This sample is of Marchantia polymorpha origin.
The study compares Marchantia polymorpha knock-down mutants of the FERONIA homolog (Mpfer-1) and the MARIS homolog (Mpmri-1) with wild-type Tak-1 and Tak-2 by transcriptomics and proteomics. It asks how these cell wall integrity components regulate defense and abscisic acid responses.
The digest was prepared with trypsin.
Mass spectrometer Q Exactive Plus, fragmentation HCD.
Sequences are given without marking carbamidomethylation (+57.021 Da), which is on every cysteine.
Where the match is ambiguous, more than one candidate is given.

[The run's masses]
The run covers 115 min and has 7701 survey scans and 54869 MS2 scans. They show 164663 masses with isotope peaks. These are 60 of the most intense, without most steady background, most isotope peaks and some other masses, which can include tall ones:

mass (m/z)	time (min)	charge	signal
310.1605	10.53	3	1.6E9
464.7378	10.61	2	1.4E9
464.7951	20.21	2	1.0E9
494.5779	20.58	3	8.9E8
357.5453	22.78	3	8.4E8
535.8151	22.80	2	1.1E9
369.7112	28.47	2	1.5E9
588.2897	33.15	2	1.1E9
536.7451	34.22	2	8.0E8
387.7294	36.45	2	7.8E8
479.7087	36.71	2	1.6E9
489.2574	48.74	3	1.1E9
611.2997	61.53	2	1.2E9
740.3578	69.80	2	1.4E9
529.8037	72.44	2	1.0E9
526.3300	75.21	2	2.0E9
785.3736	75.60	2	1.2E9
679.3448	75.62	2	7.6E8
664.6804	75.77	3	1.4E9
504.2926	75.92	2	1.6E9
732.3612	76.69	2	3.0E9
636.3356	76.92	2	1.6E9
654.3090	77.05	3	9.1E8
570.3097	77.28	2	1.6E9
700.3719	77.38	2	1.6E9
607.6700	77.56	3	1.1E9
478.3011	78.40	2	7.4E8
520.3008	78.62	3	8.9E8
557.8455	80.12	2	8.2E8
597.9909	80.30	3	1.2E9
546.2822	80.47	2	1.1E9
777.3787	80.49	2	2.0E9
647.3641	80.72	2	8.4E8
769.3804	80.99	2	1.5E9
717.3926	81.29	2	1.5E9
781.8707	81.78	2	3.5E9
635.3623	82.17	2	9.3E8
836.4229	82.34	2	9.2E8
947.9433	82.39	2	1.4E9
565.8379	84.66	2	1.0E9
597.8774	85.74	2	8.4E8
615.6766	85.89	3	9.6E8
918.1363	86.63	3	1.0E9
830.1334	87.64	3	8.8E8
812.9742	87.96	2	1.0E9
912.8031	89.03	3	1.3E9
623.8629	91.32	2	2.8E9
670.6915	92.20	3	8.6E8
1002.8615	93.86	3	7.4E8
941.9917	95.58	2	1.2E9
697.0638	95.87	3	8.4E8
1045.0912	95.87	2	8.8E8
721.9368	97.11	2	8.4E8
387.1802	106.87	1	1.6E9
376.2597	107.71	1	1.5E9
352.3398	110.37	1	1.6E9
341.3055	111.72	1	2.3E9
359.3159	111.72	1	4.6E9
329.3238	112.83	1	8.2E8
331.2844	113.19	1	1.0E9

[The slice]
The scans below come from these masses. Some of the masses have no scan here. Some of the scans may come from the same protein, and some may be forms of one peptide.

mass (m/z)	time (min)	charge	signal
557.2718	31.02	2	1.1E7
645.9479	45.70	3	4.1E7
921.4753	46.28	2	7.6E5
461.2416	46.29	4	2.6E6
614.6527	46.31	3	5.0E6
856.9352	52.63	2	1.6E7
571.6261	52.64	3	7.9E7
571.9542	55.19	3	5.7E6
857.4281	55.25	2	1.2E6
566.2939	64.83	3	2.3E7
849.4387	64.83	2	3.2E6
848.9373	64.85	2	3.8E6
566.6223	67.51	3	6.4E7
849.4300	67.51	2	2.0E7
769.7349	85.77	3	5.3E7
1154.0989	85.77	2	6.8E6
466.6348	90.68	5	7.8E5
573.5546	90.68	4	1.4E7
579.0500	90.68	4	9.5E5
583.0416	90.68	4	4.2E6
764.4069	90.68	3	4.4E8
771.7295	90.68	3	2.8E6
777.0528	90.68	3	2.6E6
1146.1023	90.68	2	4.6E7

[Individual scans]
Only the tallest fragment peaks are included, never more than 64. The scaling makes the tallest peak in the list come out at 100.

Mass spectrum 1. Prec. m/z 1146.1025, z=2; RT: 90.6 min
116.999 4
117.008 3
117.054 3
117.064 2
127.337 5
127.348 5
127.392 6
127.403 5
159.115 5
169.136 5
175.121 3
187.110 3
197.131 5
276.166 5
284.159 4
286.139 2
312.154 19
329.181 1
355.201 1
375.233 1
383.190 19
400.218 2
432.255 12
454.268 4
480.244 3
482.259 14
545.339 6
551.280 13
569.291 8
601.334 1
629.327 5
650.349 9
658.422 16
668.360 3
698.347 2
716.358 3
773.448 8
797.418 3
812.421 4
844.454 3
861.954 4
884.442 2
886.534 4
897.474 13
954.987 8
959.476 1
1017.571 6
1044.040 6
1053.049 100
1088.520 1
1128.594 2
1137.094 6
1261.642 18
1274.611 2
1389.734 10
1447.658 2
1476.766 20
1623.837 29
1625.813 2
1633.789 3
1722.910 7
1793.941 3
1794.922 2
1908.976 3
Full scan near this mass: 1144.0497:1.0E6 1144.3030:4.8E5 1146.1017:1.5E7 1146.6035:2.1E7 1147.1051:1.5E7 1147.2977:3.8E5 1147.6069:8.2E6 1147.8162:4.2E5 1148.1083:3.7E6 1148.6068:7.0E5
Matched peaks:
276.166: y2 +TR
375.233: y3 +V
432.255: y4 +G
545.339: y5 +I
658.422: y6 +I
773.448: y7 +D
886.534: y8 +I
1017.571: y9 +M
1261.642: y11 +DE
1389.734: y12 +K
1476.766: y13 +S
1623.837: y14 +F
812.421: y14 2+
1722.910: y15 +V
861.954: y15 2+
1793.941: y16 +A
897.474: y16 2+
1908.976: y17 +D
954.987: y17 2+
1053.049: y19 2+ +PV
284.159: b3 +SVP
569.291: b6 +VDA
668.360: b7 +V
1274.611: b12
1128.594: y10-H2O
1044.040: y19-H2O 2+
480.244: b5-H2O
551.280: b6-H2O
650.349: b7-H2O
797.418: b8-H2O
884.442: b9-H2O
1137.094: precursor-H2O 2+
286.139: int. VDA
312.154: int. PVD
383.190: int. PVDA
482.259: int. PVDAV
629.327: int. PVDAVF
Match: SVPVDAVFSKDEMIDIIGVTR (high, 99%)
From: Ribosomal protein L3 (AXG93_461s1200, A0A176VDP4)

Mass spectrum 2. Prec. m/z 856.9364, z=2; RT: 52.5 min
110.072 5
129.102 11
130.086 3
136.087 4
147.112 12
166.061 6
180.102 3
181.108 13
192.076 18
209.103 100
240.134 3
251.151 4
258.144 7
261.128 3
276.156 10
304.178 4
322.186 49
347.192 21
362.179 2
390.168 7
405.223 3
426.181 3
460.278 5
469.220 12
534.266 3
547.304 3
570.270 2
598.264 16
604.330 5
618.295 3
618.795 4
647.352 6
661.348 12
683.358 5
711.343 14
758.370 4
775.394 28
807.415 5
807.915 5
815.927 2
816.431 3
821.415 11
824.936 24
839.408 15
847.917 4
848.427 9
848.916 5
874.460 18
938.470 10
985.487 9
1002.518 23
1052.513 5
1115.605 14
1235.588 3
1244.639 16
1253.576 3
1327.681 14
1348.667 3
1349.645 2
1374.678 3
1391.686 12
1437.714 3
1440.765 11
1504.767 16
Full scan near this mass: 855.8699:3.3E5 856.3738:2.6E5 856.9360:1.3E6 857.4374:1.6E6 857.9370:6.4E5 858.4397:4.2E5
Matched peaks:
147.112: y1 +K
276.156: y2 +E
347.192: y3 +A
460.278: y4 +I
547.304: y5 +S
604.330: y6 +G
661.348: y7 +G
775.394: y8 +N
874.460: y9 +V
1002.518: y10 +Q
1115.605: y11 +I
1244.639: y12 +E
1391.686: y13 +M(+15.99)
1504.767: y14 +L
821.415: y15 2+ +H
209.103: b2 +AH
322.186: b3 +L
469.220: b4 +M(+15.99)
598.264: b5 +E
711.343: b6 +I
839.408: b7 +Q
938.470: b8 +V
1052.513: b9 +N
1253.576: b12 +GGS
1437.714: b14 +IA
129.102: y1-H2O
130.086: y1-NH3
258.144: y2-H2O
758.370: y8-NH3
985.487: y10-NH3
1327.681: y13-CH4SO
1440.765: y14-CH4SO
304.178: b3-H2O
405.223: b4-CH4SO
534.266: b5-CH4SO
647.352: b6-CH4SO
1235.588: b12-H2O
618.295: b12-H2O 2+
618.795: b12-NH3 2+
1348.667: b13-H2O
1349.645: b13-NH3
181.108: a2
570.270: a5
824.936: precursor-CH4SO 2+
847.917: precursor-H2O 2+
848.427: precursor-NH3 2+
251.151: int. HL
261.128: int. LM(+15.99)
390.168: int. LM(+15.99)E
110.072: immonium H
Match: AHLM(+15.99)EIQVNGGSIAEK (high, 99%)
From: Ribosomal protein L3 (AXG93_461s1200, A0A176VDP4)

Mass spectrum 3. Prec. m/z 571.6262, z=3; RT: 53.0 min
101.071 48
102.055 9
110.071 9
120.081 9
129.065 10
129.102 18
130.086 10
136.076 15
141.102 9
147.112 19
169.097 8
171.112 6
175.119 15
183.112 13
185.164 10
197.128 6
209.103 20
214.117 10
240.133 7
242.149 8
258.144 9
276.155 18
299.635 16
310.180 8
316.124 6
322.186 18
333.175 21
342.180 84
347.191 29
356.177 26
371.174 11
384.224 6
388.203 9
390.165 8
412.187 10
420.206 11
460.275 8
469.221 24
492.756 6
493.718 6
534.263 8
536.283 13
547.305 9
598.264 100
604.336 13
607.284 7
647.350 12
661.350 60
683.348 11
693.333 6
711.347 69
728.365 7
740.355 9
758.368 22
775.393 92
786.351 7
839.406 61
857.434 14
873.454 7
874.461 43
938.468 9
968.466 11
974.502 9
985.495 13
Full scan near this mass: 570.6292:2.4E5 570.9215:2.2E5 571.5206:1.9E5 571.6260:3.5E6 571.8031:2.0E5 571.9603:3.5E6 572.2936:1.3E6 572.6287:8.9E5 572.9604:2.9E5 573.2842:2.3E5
Same neutral mass as scan 2, in a different charge state and at about the same time. The peaks in common include that scan's y1, y2, y3, y4, y5, y7, y8 and y9.
Matched peaks:
147.112: y1 +K
276.155: y2 +E
347.191: y3 +A
460.275: y4 +I
547.305: y5 +S
661.350: y7 +GG
775.393: y8 +N
388.203: y8 2+
874.461: y9 +V
209.103: b2 +AH
322.186: b3 +L
469.221: b4 +M(+15.99)
598.264: b5 +E
299.635: b5 2+
711.347: b6 +I
356.177: b6 2+
839.406: b7 +Q
420.206: b7 2+
938.468: b8 +V
129.102: y1-H2O
130.086: y1-NH3
258.144: y2-H2O
758.368: y8-NH3
857.434: y9-NH3
985.495: y10-NH3
492.756: y10-H2O 2+
534.263: b5-CH4SO
647.350: b6-CH4SO
693.333: b6-H2O
683.348: a6
214.117: int. VN
242.149: int. IQ
316.124: int. NGGS
390.165: int. LM(+15.99)E
101.071: immonium Q
102.055: immonium E
110.071: immonium H
Match: AHLM(+15.99)EIQVNGGSIAEK (high, 99%)
From: Ribosomal protein L3 (AXG93_461s1200, A0A176VDP4)

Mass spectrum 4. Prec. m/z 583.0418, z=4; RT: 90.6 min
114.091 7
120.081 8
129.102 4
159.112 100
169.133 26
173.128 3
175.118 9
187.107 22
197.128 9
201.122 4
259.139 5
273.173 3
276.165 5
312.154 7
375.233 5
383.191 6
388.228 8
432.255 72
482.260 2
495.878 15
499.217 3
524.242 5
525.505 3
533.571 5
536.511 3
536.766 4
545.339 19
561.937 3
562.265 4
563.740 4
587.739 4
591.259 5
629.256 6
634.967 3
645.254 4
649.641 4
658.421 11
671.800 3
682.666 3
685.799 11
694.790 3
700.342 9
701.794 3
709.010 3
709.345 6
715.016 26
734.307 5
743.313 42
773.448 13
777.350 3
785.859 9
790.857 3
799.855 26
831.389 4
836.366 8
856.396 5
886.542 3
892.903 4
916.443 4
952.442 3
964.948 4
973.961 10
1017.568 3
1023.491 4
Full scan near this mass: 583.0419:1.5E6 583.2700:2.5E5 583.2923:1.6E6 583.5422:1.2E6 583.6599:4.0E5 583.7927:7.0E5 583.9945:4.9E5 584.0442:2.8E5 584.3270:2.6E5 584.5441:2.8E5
Against scan 1, the neutral mass is about 37.95 Da heavier. The peaks in common include scan 1's y2, y3, y4, y5, y6, y7 and y9. Shifted by that mass, divided by the ion's charge: that scan's y14 2+ to 831.389, y16 2+ to 916.443, y17 2+ to 973.961.
Matched peaks:
175.118: y1 +R
276.165: y2 +T
375.233: y3 +V
432.255: y4 +G
545.339: y5 +I
273.173: y5 2+
658.421: y6 +I
773.448: y7 +D
1017.568: y9 +MI
831.389: y14 2+
916.443: y16 2+ +AV
973.961: y17 2+ +D
649.641: y17 3+
1023.491: y18 2+ +V
682.666: y18 3+
715.016: y19 3+ +P
536.511: y19 4+
187.107: b2 +SV
836.366: b15 2+
892.903: b16 2+ +I
259.139: y2-NH3
964.948: y17-H2O 2+
159.112: a2
169.133: int. VP-CO
173.128: int. VT-CO
197.128: int. VP
201.122: int. VT
312.154: int. PVD
383.191: int. PVDA
482.260: int. PVDAV
120.081: immonium F
536.766: y19 4+ M+1
Match: SVPVDAVFSKDEMIDIIGVTR, carrying a calcium ion in place of two protons (+37.947 Da) at an undetermined site (fairly high, 90%)
From: Ribosomal protein L3 (AXG93_461s1200, A0A176VDP4)

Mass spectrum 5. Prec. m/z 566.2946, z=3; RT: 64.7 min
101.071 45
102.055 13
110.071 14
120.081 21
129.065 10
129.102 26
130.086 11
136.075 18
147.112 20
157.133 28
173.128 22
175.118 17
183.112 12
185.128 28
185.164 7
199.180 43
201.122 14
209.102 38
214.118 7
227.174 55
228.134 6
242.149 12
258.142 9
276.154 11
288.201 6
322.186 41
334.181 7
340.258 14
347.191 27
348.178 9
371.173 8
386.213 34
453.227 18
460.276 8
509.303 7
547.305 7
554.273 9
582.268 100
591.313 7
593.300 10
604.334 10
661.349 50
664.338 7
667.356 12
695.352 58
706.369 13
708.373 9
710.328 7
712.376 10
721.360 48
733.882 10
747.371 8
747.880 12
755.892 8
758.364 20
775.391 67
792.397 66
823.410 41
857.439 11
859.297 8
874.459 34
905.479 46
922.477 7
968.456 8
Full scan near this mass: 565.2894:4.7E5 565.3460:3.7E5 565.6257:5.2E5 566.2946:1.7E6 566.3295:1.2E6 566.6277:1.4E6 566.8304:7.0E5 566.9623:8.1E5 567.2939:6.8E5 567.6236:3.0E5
Compared with scan 3, this peptide measures about 15.99 Da lighter. Shared peaks include that scan's y1, y2, y3, y4, y5, y7, y8 and y9. Moved by the same mass, divided by the ion's charge: that scan's b4 to 453.227, b5 to 582.268, b6 to 695.352, b6 2+ to 348.178, b7 to 823.410.
Matched peaks:
147.112: y1 +K
276.154: y2 +E
347.191: y3 +A
460.276: y4 +I
547.305: y5 +S
661.349: y7 +GG
775.391: y8 +N
874.459: y9 +V
209.102: b2 +AH
322.186: b3 +L
453.227: b4 +M
582.268: b5 +E
695.352: b6 +I
348.178: b6 2+
823.410: b7 +Q
922.477: b8 +V
129.102: y1-H2O
130.086: y1-NH3
258.142: y2-H2O
758.364: y8-NH3
857.439: y9-NH3
554.273: a5
667.356: a6
157.133: int. IA-CO
173.128: int. SI-CO
183.112: int. SI-H2O
185.128: int. IA
201.122: int. SI
214.118: int. VN
228.134: int. QV
242.149: int. IQ
101.071: immonium Q
102.055: immonium E
110.071: immonium H
Match: AHLMEIQVNGGSIAEK (high, 99%)
From: Ribosomal protein L3 (AXG93_461s1200, A0A176VDP4)
Likely also present: LLIAGASAYPR/2 at m/z 566.33, with y1 175.118, b2 227.174, b3 340.258, y5 593.300, y6 664.338, y7 721.360, y8 792.397, y9 905.479

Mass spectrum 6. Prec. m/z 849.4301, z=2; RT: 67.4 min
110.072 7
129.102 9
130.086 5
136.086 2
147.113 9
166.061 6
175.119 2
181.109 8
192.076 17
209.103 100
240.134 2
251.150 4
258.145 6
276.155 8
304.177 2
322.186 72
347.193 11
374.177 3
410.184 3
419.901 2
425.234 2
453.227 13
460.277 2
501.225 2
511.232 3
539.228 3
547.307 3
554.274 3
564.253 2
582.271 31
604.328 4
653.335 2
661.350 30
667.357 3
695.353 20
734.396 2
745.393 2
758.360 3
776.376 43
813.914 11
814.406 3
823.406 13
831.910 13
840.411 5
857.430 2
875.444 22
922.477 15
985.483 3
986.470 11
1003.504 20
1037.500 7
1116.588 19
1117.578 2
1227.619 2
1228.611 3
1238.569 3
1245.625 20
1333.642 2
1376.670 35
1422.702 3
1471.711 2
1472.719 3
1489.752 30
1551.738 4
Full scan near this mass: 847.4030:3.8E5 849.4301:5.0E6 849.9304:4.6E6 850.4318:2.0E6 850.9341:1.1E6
Against scan 5, this peptide measures about 0.98 Da heavier. The peaks in common include scan 5's b7, b8, y1, y2, y3, y4, y5 and y7. Moved by the same mass: scan 5's y8 to 776.376, y9 to 875.444.
Matched peaks:
147.113: y1 +K
276.155: y2 +E
347.193: y3 +A
460.277: y4 +I
547.307: y5 +S
604.328: y6 +G
661.350: y7 +G
776.376: y8 +N(+0.98)
875.444: y9 +V
1003.504: y10 +Q
1116.588: y11 +I
1245.625: y12 +E
1376.670: y13 +M
1489.752: y14 +L
813.914: y15 2+ +H
209.103: b2 +AH
322.186: b3 +L
453.227: b4 +M
582.271: b5 +E
695.353: b6 +I
823.406: b7 +Q
922.477: b8 +V
1037.500: b9 +N(+0.98)
1422.702: b14
1551.738: b15 +E
129.102: y1-H2O
130.086: y1-NH3
258.145: y2-H2O
758.360: y8-H2O
857.430: y9-H2O
986.470: y10-NH3
1227.619: y12-H2O
1228.611: y12-NH3
1472.719: y14-NH3
304.177: b3-H2O
1333.642: b13-H2O
181.109: a2
425.234: a4
554.274: a5
667.357: a6
251.150: int. HL
374.177: int. LME
511.232: int. HLME
110.072: immonium H
Match: AHLMEIQVN(+0.98)GGSIAEK (high, 99%)
From: Ribosomal protein L3 (AXG93_461s1200, A0A176VDP4)

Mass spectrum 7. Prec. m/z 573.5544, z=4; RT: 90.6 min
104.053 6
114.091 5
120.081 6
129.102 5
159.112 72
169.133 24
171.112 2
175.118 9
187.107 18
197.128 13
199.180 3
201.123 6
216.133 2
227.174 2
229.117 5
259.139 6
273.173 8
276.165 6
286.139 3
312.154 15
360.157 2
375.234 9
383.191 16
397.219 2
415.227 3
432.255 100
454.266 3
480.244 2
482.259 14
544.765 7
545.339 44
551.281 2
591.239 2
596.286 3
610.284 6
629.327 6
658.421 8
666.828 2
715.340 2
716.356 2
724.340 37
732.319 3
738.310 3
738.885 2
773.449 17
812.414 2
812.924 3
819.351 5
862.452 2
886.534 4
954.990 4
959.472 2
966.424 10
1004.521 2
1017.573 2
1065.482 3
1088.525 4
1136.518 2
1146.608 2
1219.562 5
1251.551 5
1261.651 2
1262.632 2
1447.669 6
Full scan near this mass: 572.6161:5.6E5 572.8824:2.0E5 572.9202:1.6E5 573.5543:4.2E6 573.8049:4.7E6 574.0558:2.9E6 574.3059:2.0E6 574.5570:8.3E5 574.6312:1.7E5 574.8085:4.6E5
Same neutral mass as scan 1, in a different charge state and at about the same time. Recurring here: that scan's y5, y6, y7, y8, y9, y11, y14 2+ and y17 2+.
Matched peaks:
175.118: y1 +R
276.165: y2 +T
375.234: y3 +V
432.255: y4 +G
545.339: y5 +I
273.173: y5 2+
658.421: y6 +I
773.449: y7 +D
886.534: y8 +I
1017.573: y9 +M
1146.608: y10 +E
1261.651: y11 +D
738.885: y13 2+ +SK
812.414: y14 2+ +F
954.990: y17 2+ +DAV
1004.521: y18 2+ +V
187.107: b2 +SV
259.139: y2-NH3
415.227: y4-NH3
480.244: b5-H2O
551.281: b6-H2O
159.112: a2
169.133: int. VP-CO
171.112: int. AV
197.128: int. VP
199.180: int. II-CO
201.123: int. VT
216.133: int. SK
227.174: int. II
229.117: int. ID
286.139: int. VDA
312.154: int. PVD
360.157: int. MID
383.191: int. PVDA
482.259: int. PVDAV
629.327: int. PVDAVF
104.053: immonium M
120.081: immonium F
Match: SVPVDAVFSKDEMIDIIGVTR (high, 99%)
From: Ribosomal protein L3 (AXG93_461s1200, A0A176VDP4)

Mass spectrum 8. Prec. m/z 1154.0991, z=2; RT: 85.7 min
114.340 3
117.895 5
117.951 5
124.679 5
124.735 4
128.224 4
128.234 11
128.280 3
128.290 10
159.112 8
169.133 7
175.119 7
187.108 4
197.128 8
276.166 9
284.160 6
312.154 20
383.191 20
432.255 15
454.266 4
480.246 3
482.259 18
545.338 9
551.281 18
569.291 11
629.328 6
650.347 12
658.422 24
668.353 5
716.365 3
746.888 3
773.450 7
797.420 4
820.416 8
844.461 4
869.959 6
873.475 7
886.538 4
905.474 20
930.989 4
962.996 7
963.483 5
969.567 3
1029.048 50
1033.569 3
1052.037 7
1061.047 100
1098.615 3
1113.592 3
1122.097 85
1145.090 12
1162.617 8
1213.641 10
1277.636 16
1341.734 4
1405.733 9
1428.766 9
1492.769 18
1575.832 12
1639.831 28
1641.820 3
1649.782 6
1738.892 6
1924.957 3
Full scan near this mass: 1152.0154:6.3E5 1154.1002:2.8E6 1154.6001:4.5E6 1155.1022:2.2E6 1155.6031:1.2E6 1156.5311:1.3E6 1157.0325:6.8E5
Against scan 1, this peptide measures about 15.99 Da heavier. The peaks in common include scan 1's b6, b7, y2, y4, y5, y6, y7 and y8. Shifted by that mass: scan 1's y9 to 1033.569, y11 to 1277.636, y12 to 1405.733, y13 to 1492.769, y14 to 1639.831.
Matched peaks:
175.119: y1 +R
276.166: y2 +T
432.255: y4 +GV
545.338: y5 +I
658.422: y6 +I
773.450: y7 +D
886.538: y8 +I
1033.569: y9 +M(+15.99)
1162.617: y10 +E
1277.636: y11 +D
1405.733: y12 +K
1492.769: y13 +S
746.888: y13 2+
1639.831: y14 +F
820.416: y14 2+
1738.892: y15 +V
869.959: y15 2+
905.474: y16 2+ +A
1924.957: y17 +D
962.996: y17 2+
1061.047: y19 2+ +PV
187.108: b2 +SV
284.160: b3 +P
569.291: b6 +VDA
668.353: b7 +V
1649.782: b15
969.567: y9-CH4SO
1098.615: y10-CH4SO
1213.641: y11-CH4SO
1341.734: y12-CH4SO
1428.766: y13-CH4SO
1575.832: y14-CH4SO
873.475: y16-CH4SO 2+
930.989: y17-CH4SO 2+
1029.048: y19-CH4SO 2+
1052.037: y19-H2O 2+
480.246: b5-H2O
551.281: b6-H2O
650.347: b7-H2O
797.420: b8-H2O
159.112: a2
1122.097: precursor-CH4SO 2+
1145.090: precursor-H2O 2+
169.133: int. VP-CO
197.128: int. VP
312.154: int. PVD
383.191: int. PVDA
482.259: int. PVDAV
629.328: int. PVDAVF
Match: SVPVDAVFSKDEM(+15.99)IDIIGVTR (high, 99%)
From: Ribosomal protein L3 (AXG93_461s1200, A0A176VDP4)

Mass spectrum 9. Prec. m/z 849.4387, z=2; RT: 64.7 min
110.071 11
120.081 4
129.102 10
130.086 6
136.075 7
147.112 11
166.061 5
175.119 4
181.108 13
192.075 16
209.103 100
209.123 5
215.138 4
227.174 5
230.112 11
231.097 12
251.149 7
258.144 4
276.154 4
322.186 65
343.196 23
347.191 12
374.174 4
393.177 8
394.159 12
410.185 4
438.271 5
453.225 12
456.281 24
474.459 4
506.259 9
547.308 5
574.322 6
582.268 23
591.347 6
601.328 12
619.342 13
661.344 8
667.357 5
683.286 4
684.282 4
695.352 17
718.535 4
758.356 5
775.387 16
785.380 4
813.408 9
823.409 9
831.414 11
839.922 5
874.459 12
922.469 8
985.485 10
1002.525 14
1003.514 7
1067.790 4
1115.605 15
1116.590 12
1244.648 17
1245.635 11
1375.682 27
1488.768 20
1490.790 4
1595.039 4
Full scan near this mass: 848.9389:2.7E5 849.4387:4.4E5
Matched peaks:
147.112: y1 +K
276.154: y2 +E
347.191: y3 +A
547.308: y5 +SI
661.344: y7 +GG
775.387: y8 +N
874.459: y9 +V
1002.525: y10 +Q
1115.605: y11 +I
1244.648: y12 +E
1375.682: y13 +M
1488.768: y14 +L
209.103: b2 +AH
322.186: b3 +L
453.225: b4 +M
582.268: b5 +E
695.352: b6 +I
823.409: b7 +Q
922.469: b8 +V
129.102: y1-H2O
130.086: y1-NH3
258.144: y2-H2O
985.485: y10-NH3
181.108: a2
667.357: a6
839.922: precursor-H2O 2+
251.149: int. HL
374.174: int. LME
110.071: immonium H
Match: AHLMEIQVNGGSIAEK picked at isotope +1 (high, 99%)
From: Ribosomal protein L3 (AXG93_461s1200, A0A176VDP4)

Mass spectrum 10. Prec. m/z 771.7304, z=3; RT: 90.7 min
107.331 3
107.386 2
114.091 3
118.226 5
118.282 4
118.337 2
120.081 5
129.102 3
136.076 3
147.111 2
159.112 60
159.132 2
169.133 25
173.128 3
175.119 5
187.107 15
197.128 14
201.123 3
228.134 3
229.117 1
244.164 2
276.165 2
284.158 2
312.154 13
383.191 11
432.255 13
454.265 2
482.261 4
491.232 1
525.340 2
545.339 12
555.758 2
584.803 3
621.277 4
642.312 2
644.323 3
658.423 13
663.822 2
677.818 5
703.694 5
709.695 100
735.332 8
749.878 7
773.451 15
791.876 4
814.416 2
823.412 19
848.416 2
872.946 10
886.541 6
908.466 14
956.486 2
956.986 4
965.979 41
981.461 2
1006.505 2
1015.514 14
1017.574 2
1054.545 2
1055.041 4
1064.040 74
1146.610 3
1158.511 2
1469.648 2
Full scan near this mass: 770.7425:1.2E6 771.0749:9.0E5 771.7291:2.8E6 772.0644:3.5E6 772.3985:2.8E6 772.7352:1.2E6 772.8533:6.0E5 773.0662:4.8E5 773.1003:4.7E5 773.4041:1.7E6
Relative to scan 1, this peptide measures about 21.98 Da heavier. Recurring here: scan 1's b3, y2, y4, y5, y6, y7, y8 and y9. Moved by the same mass, divided by the ion's charge: that scan's y14 2+ to 823.412, y15 2+ to 872.946, y16 2+ to 908.466, y17 2+ to 965.979, y19 2+ to 1064.040.
Matched peaks:
175.119: y1 +R
276.165: y2 +T
432.255: y4 +GV
545.339: y5 +I
658.423: y6 +I
773.451: y7 +D
886.541: y8 +I
1017.574: y9 +M
1146.610: y10 +E
642.312: y11 2+ +D(+21.98)
749.878: y13 2+ +SK
823.412: y14 2+ +F
872.946: y15 2+ +V
908.466: y16 2+ +A
965.979: y17 2+ +D
1015.514: y18 2+ +V
1064.040: y19 2+ +P
709.695: y19 3+
187.107: b2 +SV
284.158: b3 +P
814.416: y14-H2O 2+
1006.505: y18-H2O 2+
1055.041: y19-H2O 2+
159.112: a2
169.133: int. VP-CO
173.128: int. VT-CO
197.128: int. VP
201.123: int. VT
229.117: int. ID
312.154: int. PVD
383.191: int. PVDA
482.261: int. PVDAV
120.081: immonium F
Match: SVPVDAVFSKDEMIDIIGVTR, carrying a sodium ion in place of a proton (+21.982 Da) at an undetermined site (fairly high, 90%)
From: Ribosomal protein L3 (AXG93_461s1200, A0A176VDP4)

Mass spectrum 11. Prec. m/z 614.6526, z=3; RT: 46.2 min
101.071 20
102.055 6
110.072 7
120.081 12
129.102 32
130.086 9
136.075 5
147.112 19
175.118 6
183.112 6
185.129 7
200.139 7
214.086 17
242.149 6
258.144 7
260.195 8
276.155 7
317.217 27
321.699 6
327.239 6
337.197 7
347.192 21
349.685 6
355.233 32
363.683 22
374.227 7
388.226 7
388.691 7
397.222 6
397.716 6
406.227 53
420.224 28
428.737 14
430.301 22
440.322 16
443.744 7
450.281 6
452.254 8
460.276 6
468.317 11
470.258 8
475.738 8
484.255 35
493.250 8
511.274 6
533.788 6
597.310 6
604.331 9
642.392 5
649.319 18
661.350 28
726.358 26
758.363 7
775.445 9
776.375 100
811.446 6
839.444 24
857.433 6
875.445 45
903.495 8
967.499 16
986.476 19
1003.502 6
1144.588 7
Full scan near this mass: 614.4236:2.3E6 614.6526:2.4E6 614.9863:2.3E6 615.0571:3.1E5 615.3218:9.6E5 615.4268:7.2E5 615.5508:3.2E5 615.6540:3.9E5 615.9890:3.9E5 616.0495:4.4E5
Compared with scan 2, this peptide measures about 129.08 Da heavier. The peaks in common include scan 2's y1, y2, y3, y4, y6 and y7.
Matched peaks:
147.112: y1 +K
276.155: y2 +E
347.192: y3 +A
460.276: y4 +I
604.331: y6 +GS
661.350: y7 +G
776.375: y8 +N(+0.98)
388.691: y8 2+
875.445: y9 +V
1003.502: y10 +Q
857.433: y16 2+
200.139: b2 +KA
337.197: b3 +H
450.281: b4 +L
597.310: b5 +M(+15.99)
726.358: b6 +E
363.683: b6 2+
839.444: b7 +I
420.224: b7 2+
967.499: b8 +Q
484.255: b8 2+
533.788: b9 2+ +V
129.102: y1-H2O
130.086: y1-NH3
258.144: y2-H2O
758.363: y8-H2O
986.476: y10-NH3
493.250: y10-H2O 2+
183.112: b2-NH3
775.445: b7-CH4SO
475.738: b8-NH3 2+
811.446: a7
185.129: int. IA
242.149: int. IQ
470.258: int. EIQV
101.071: immonium Q
102.055: immonium E
110.072: immonium H
Match: KAHLM(+15.99)EIQVN(+0.98)GGSIAEK (high, 99%)
From: Ribosomal protein L3 (AXG93_461s1200, A0A176VDP4)

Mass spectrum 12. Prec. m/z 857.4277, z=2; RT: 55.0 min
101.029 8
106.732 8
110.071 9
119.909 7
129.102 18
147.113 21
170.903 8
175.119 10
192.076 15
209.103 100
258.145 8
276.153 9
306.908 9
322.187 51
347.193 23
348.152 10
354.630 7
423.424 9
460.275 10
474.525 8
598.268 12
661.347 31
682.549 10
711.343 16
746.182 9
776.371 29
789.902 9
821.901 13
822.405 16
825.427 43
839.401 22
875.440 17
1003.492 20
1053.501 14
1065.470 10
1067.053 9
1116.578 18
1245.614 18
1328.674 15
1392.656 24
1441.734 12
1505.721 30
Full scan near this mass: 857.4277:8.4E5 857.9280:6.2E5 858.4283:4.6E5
Relative to scan 2, the neutral mass is about 0.98 Da heavier. Shared peaks include that scan's b5, b6, b7, y1, y2, y3, y4 and y7. Moved by the same mass: that scan's b9 to 1053.501, y8 to 776.371, y9 to 875.440, y10 to 1003.492, y11 to 1116.578.
Matched peaks:
147.113: y1 +K
276.153: y2 +E
347.193: y3 +A
460.275: y4 +I
661.347: y7 +GGS
776.371: y8 +N(+0.98)
875.440: y9 +V
1003.492: y10 +Q
1116.578: y11 +I
1245.614: y12 +E
1392.656: y13 +M(+15.99)
1505.721: y14 +L
821.901: y15 2+ +H
209.103: b2 +AH
322.187: b3 +L
598.268: b5 +M(+15.99)E
711.343: b6 +I
839.401: b7 +Q
1053.501: b9 +VN(+0.98)
129.102: y1-H2O
258.145: y2-H2O
1441.734: y14-CH4SO
789.902: y15-CH4SO 2+
825.427: precursor-CH4SO 2+
110.071: immonium H
822.405: y15 2+ M+1
Match: AHLM(+15.99)EIQVN(+0.98)GGSIAEK (high, 99%)
From: Ribosomal protein L3 (AXG93_461s1200, A0A176VDP4)

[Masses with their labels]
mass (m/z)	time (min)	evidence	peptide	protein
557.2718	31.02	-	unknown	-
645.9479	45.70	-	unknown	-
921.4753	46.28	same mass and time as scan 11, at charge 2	KAHLM(+15.99)EIQVN(+0.98)GGSIAEK	Ribosomal protein L3 (A0A176VDP4)
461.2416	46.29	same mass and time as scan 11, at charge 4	KAHLM(+15.99)EIQVN(+0.98)GGSIAEK	Ribosomal protein L3 (A0A176VDP4)
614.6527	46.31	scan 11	KAHLM(+15.99)EIQVN(+0.98)GGSIAEK	Ribosomal protein L3 (A0A176VDP4)
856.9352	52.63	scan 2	AHLM(+15.99)EIQVNGGSIAEK	Ribosomal protein L3 (A0A176VDP4)
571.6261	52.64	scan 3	AHLM(+15.99)EIQVNGGSIAEK	Ribosomal protein L3 (A0A176VDP4)
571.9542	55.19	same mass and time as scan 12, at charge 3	AHLM(+15.99)EIQVN(+0.98)GGSIAEK	Ribosomal protein L3 (A0A176VDP4)
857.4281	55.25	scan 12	AHLM(+15.99)EIQVN(+0.98)GGSIAEK	Ribosomal protein L3 (A0A176VDP4)
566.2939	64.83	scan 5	AHLMEIQVNGGSIAEK	Ribosomal protein L3 (A0A176VDP4)
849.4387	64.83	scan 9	AHLMEIQVNGGSIAEK picked at isotope +1	Ribosomal protein L3 (A0A176VDP4)
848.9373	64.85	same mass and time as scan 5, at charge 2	AHLMEIQVNGGSIAEK	Ribosomal protein L3 (A0A176VDP4)
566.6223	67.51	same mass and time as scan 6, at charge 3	AHLMEIQVN(+0.98)GGSIAEK	Ribosomal protein L3 (A0A176VDP4)
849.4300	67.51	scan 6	AHLMEIQVN(+0.98)GGSIAEK	Ribosomal protein L3 (A0A176VDP4)
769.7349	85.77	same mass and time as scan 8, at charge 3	SVPVDAVFSKDEM(+15.99)IDIIGVTR	Ribosomal protein L3 (A0A176VDP4)
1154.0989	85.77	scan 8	SVPVDAVFSKDEM(+15.99)IDIIGVTR	Ribosomal protein L3 (A0A176VDP4)
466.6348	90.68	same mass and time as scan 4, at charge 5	SVPVDAVFSKDEMIDIIGVTR plus a calcium ion in place of two protons (+37.947 Da), site not determined	Ribosomal protein L3 (A0A176VDP4)
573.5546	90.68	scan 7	SVPVDAVFSKDEMIDIIGVTR	Ribosomal protein L3 (A0A176VDP4)
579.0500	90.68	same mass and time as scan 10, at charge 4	SVPVDAVFSKDEMIDIIGVTR plus a sodium ion in place of a proton (+21.982 Da), site not determined	Ribosomal protein L3 (A0A176VDP4)
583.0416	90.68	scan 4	SVPVDAVFSKDEMIDIIGVTR and a calcium ion in place of two protons (+37.947 Da), position not fixed by the fragments	Ribosomal protein L3 (A0A176VDP4)
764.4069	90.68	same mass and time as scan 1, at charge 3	SVPVDAVFSKDEMIDIIGVTR	Ribosomal protein L3 (A0A176VDP4)
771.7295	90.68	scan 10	SVPVDAVFSKDEMIDIIGVTR with a sodium ion in place of a proton (+21.982 Da) (unlocalised)	Ribosomal protein L3 (A0A176VDP4)
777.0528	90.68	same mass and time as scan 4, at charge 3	SVPVDAVFSKDEMIDIIGVTR and a calcium ion in place of two protons (+37.947 Da), position not fixed by the fragments	Ribosomal protein L3 (A0A176VDP4)
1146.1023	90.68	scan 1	SVPVDAVFSKDEMIDIIGVTR	Ribosomal protein L3 (A0A176VDP4)

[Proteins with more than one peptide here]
- Scans 1, 2, 3, 4, 5, 6, 7, 8, 9, 10, 11 and 12: 3 peptides of Ribosomal protein L3 (AXG93_461s1200, A0A176VDP4). These scans cover residues 178-194 and 205-225 of its 389 residues.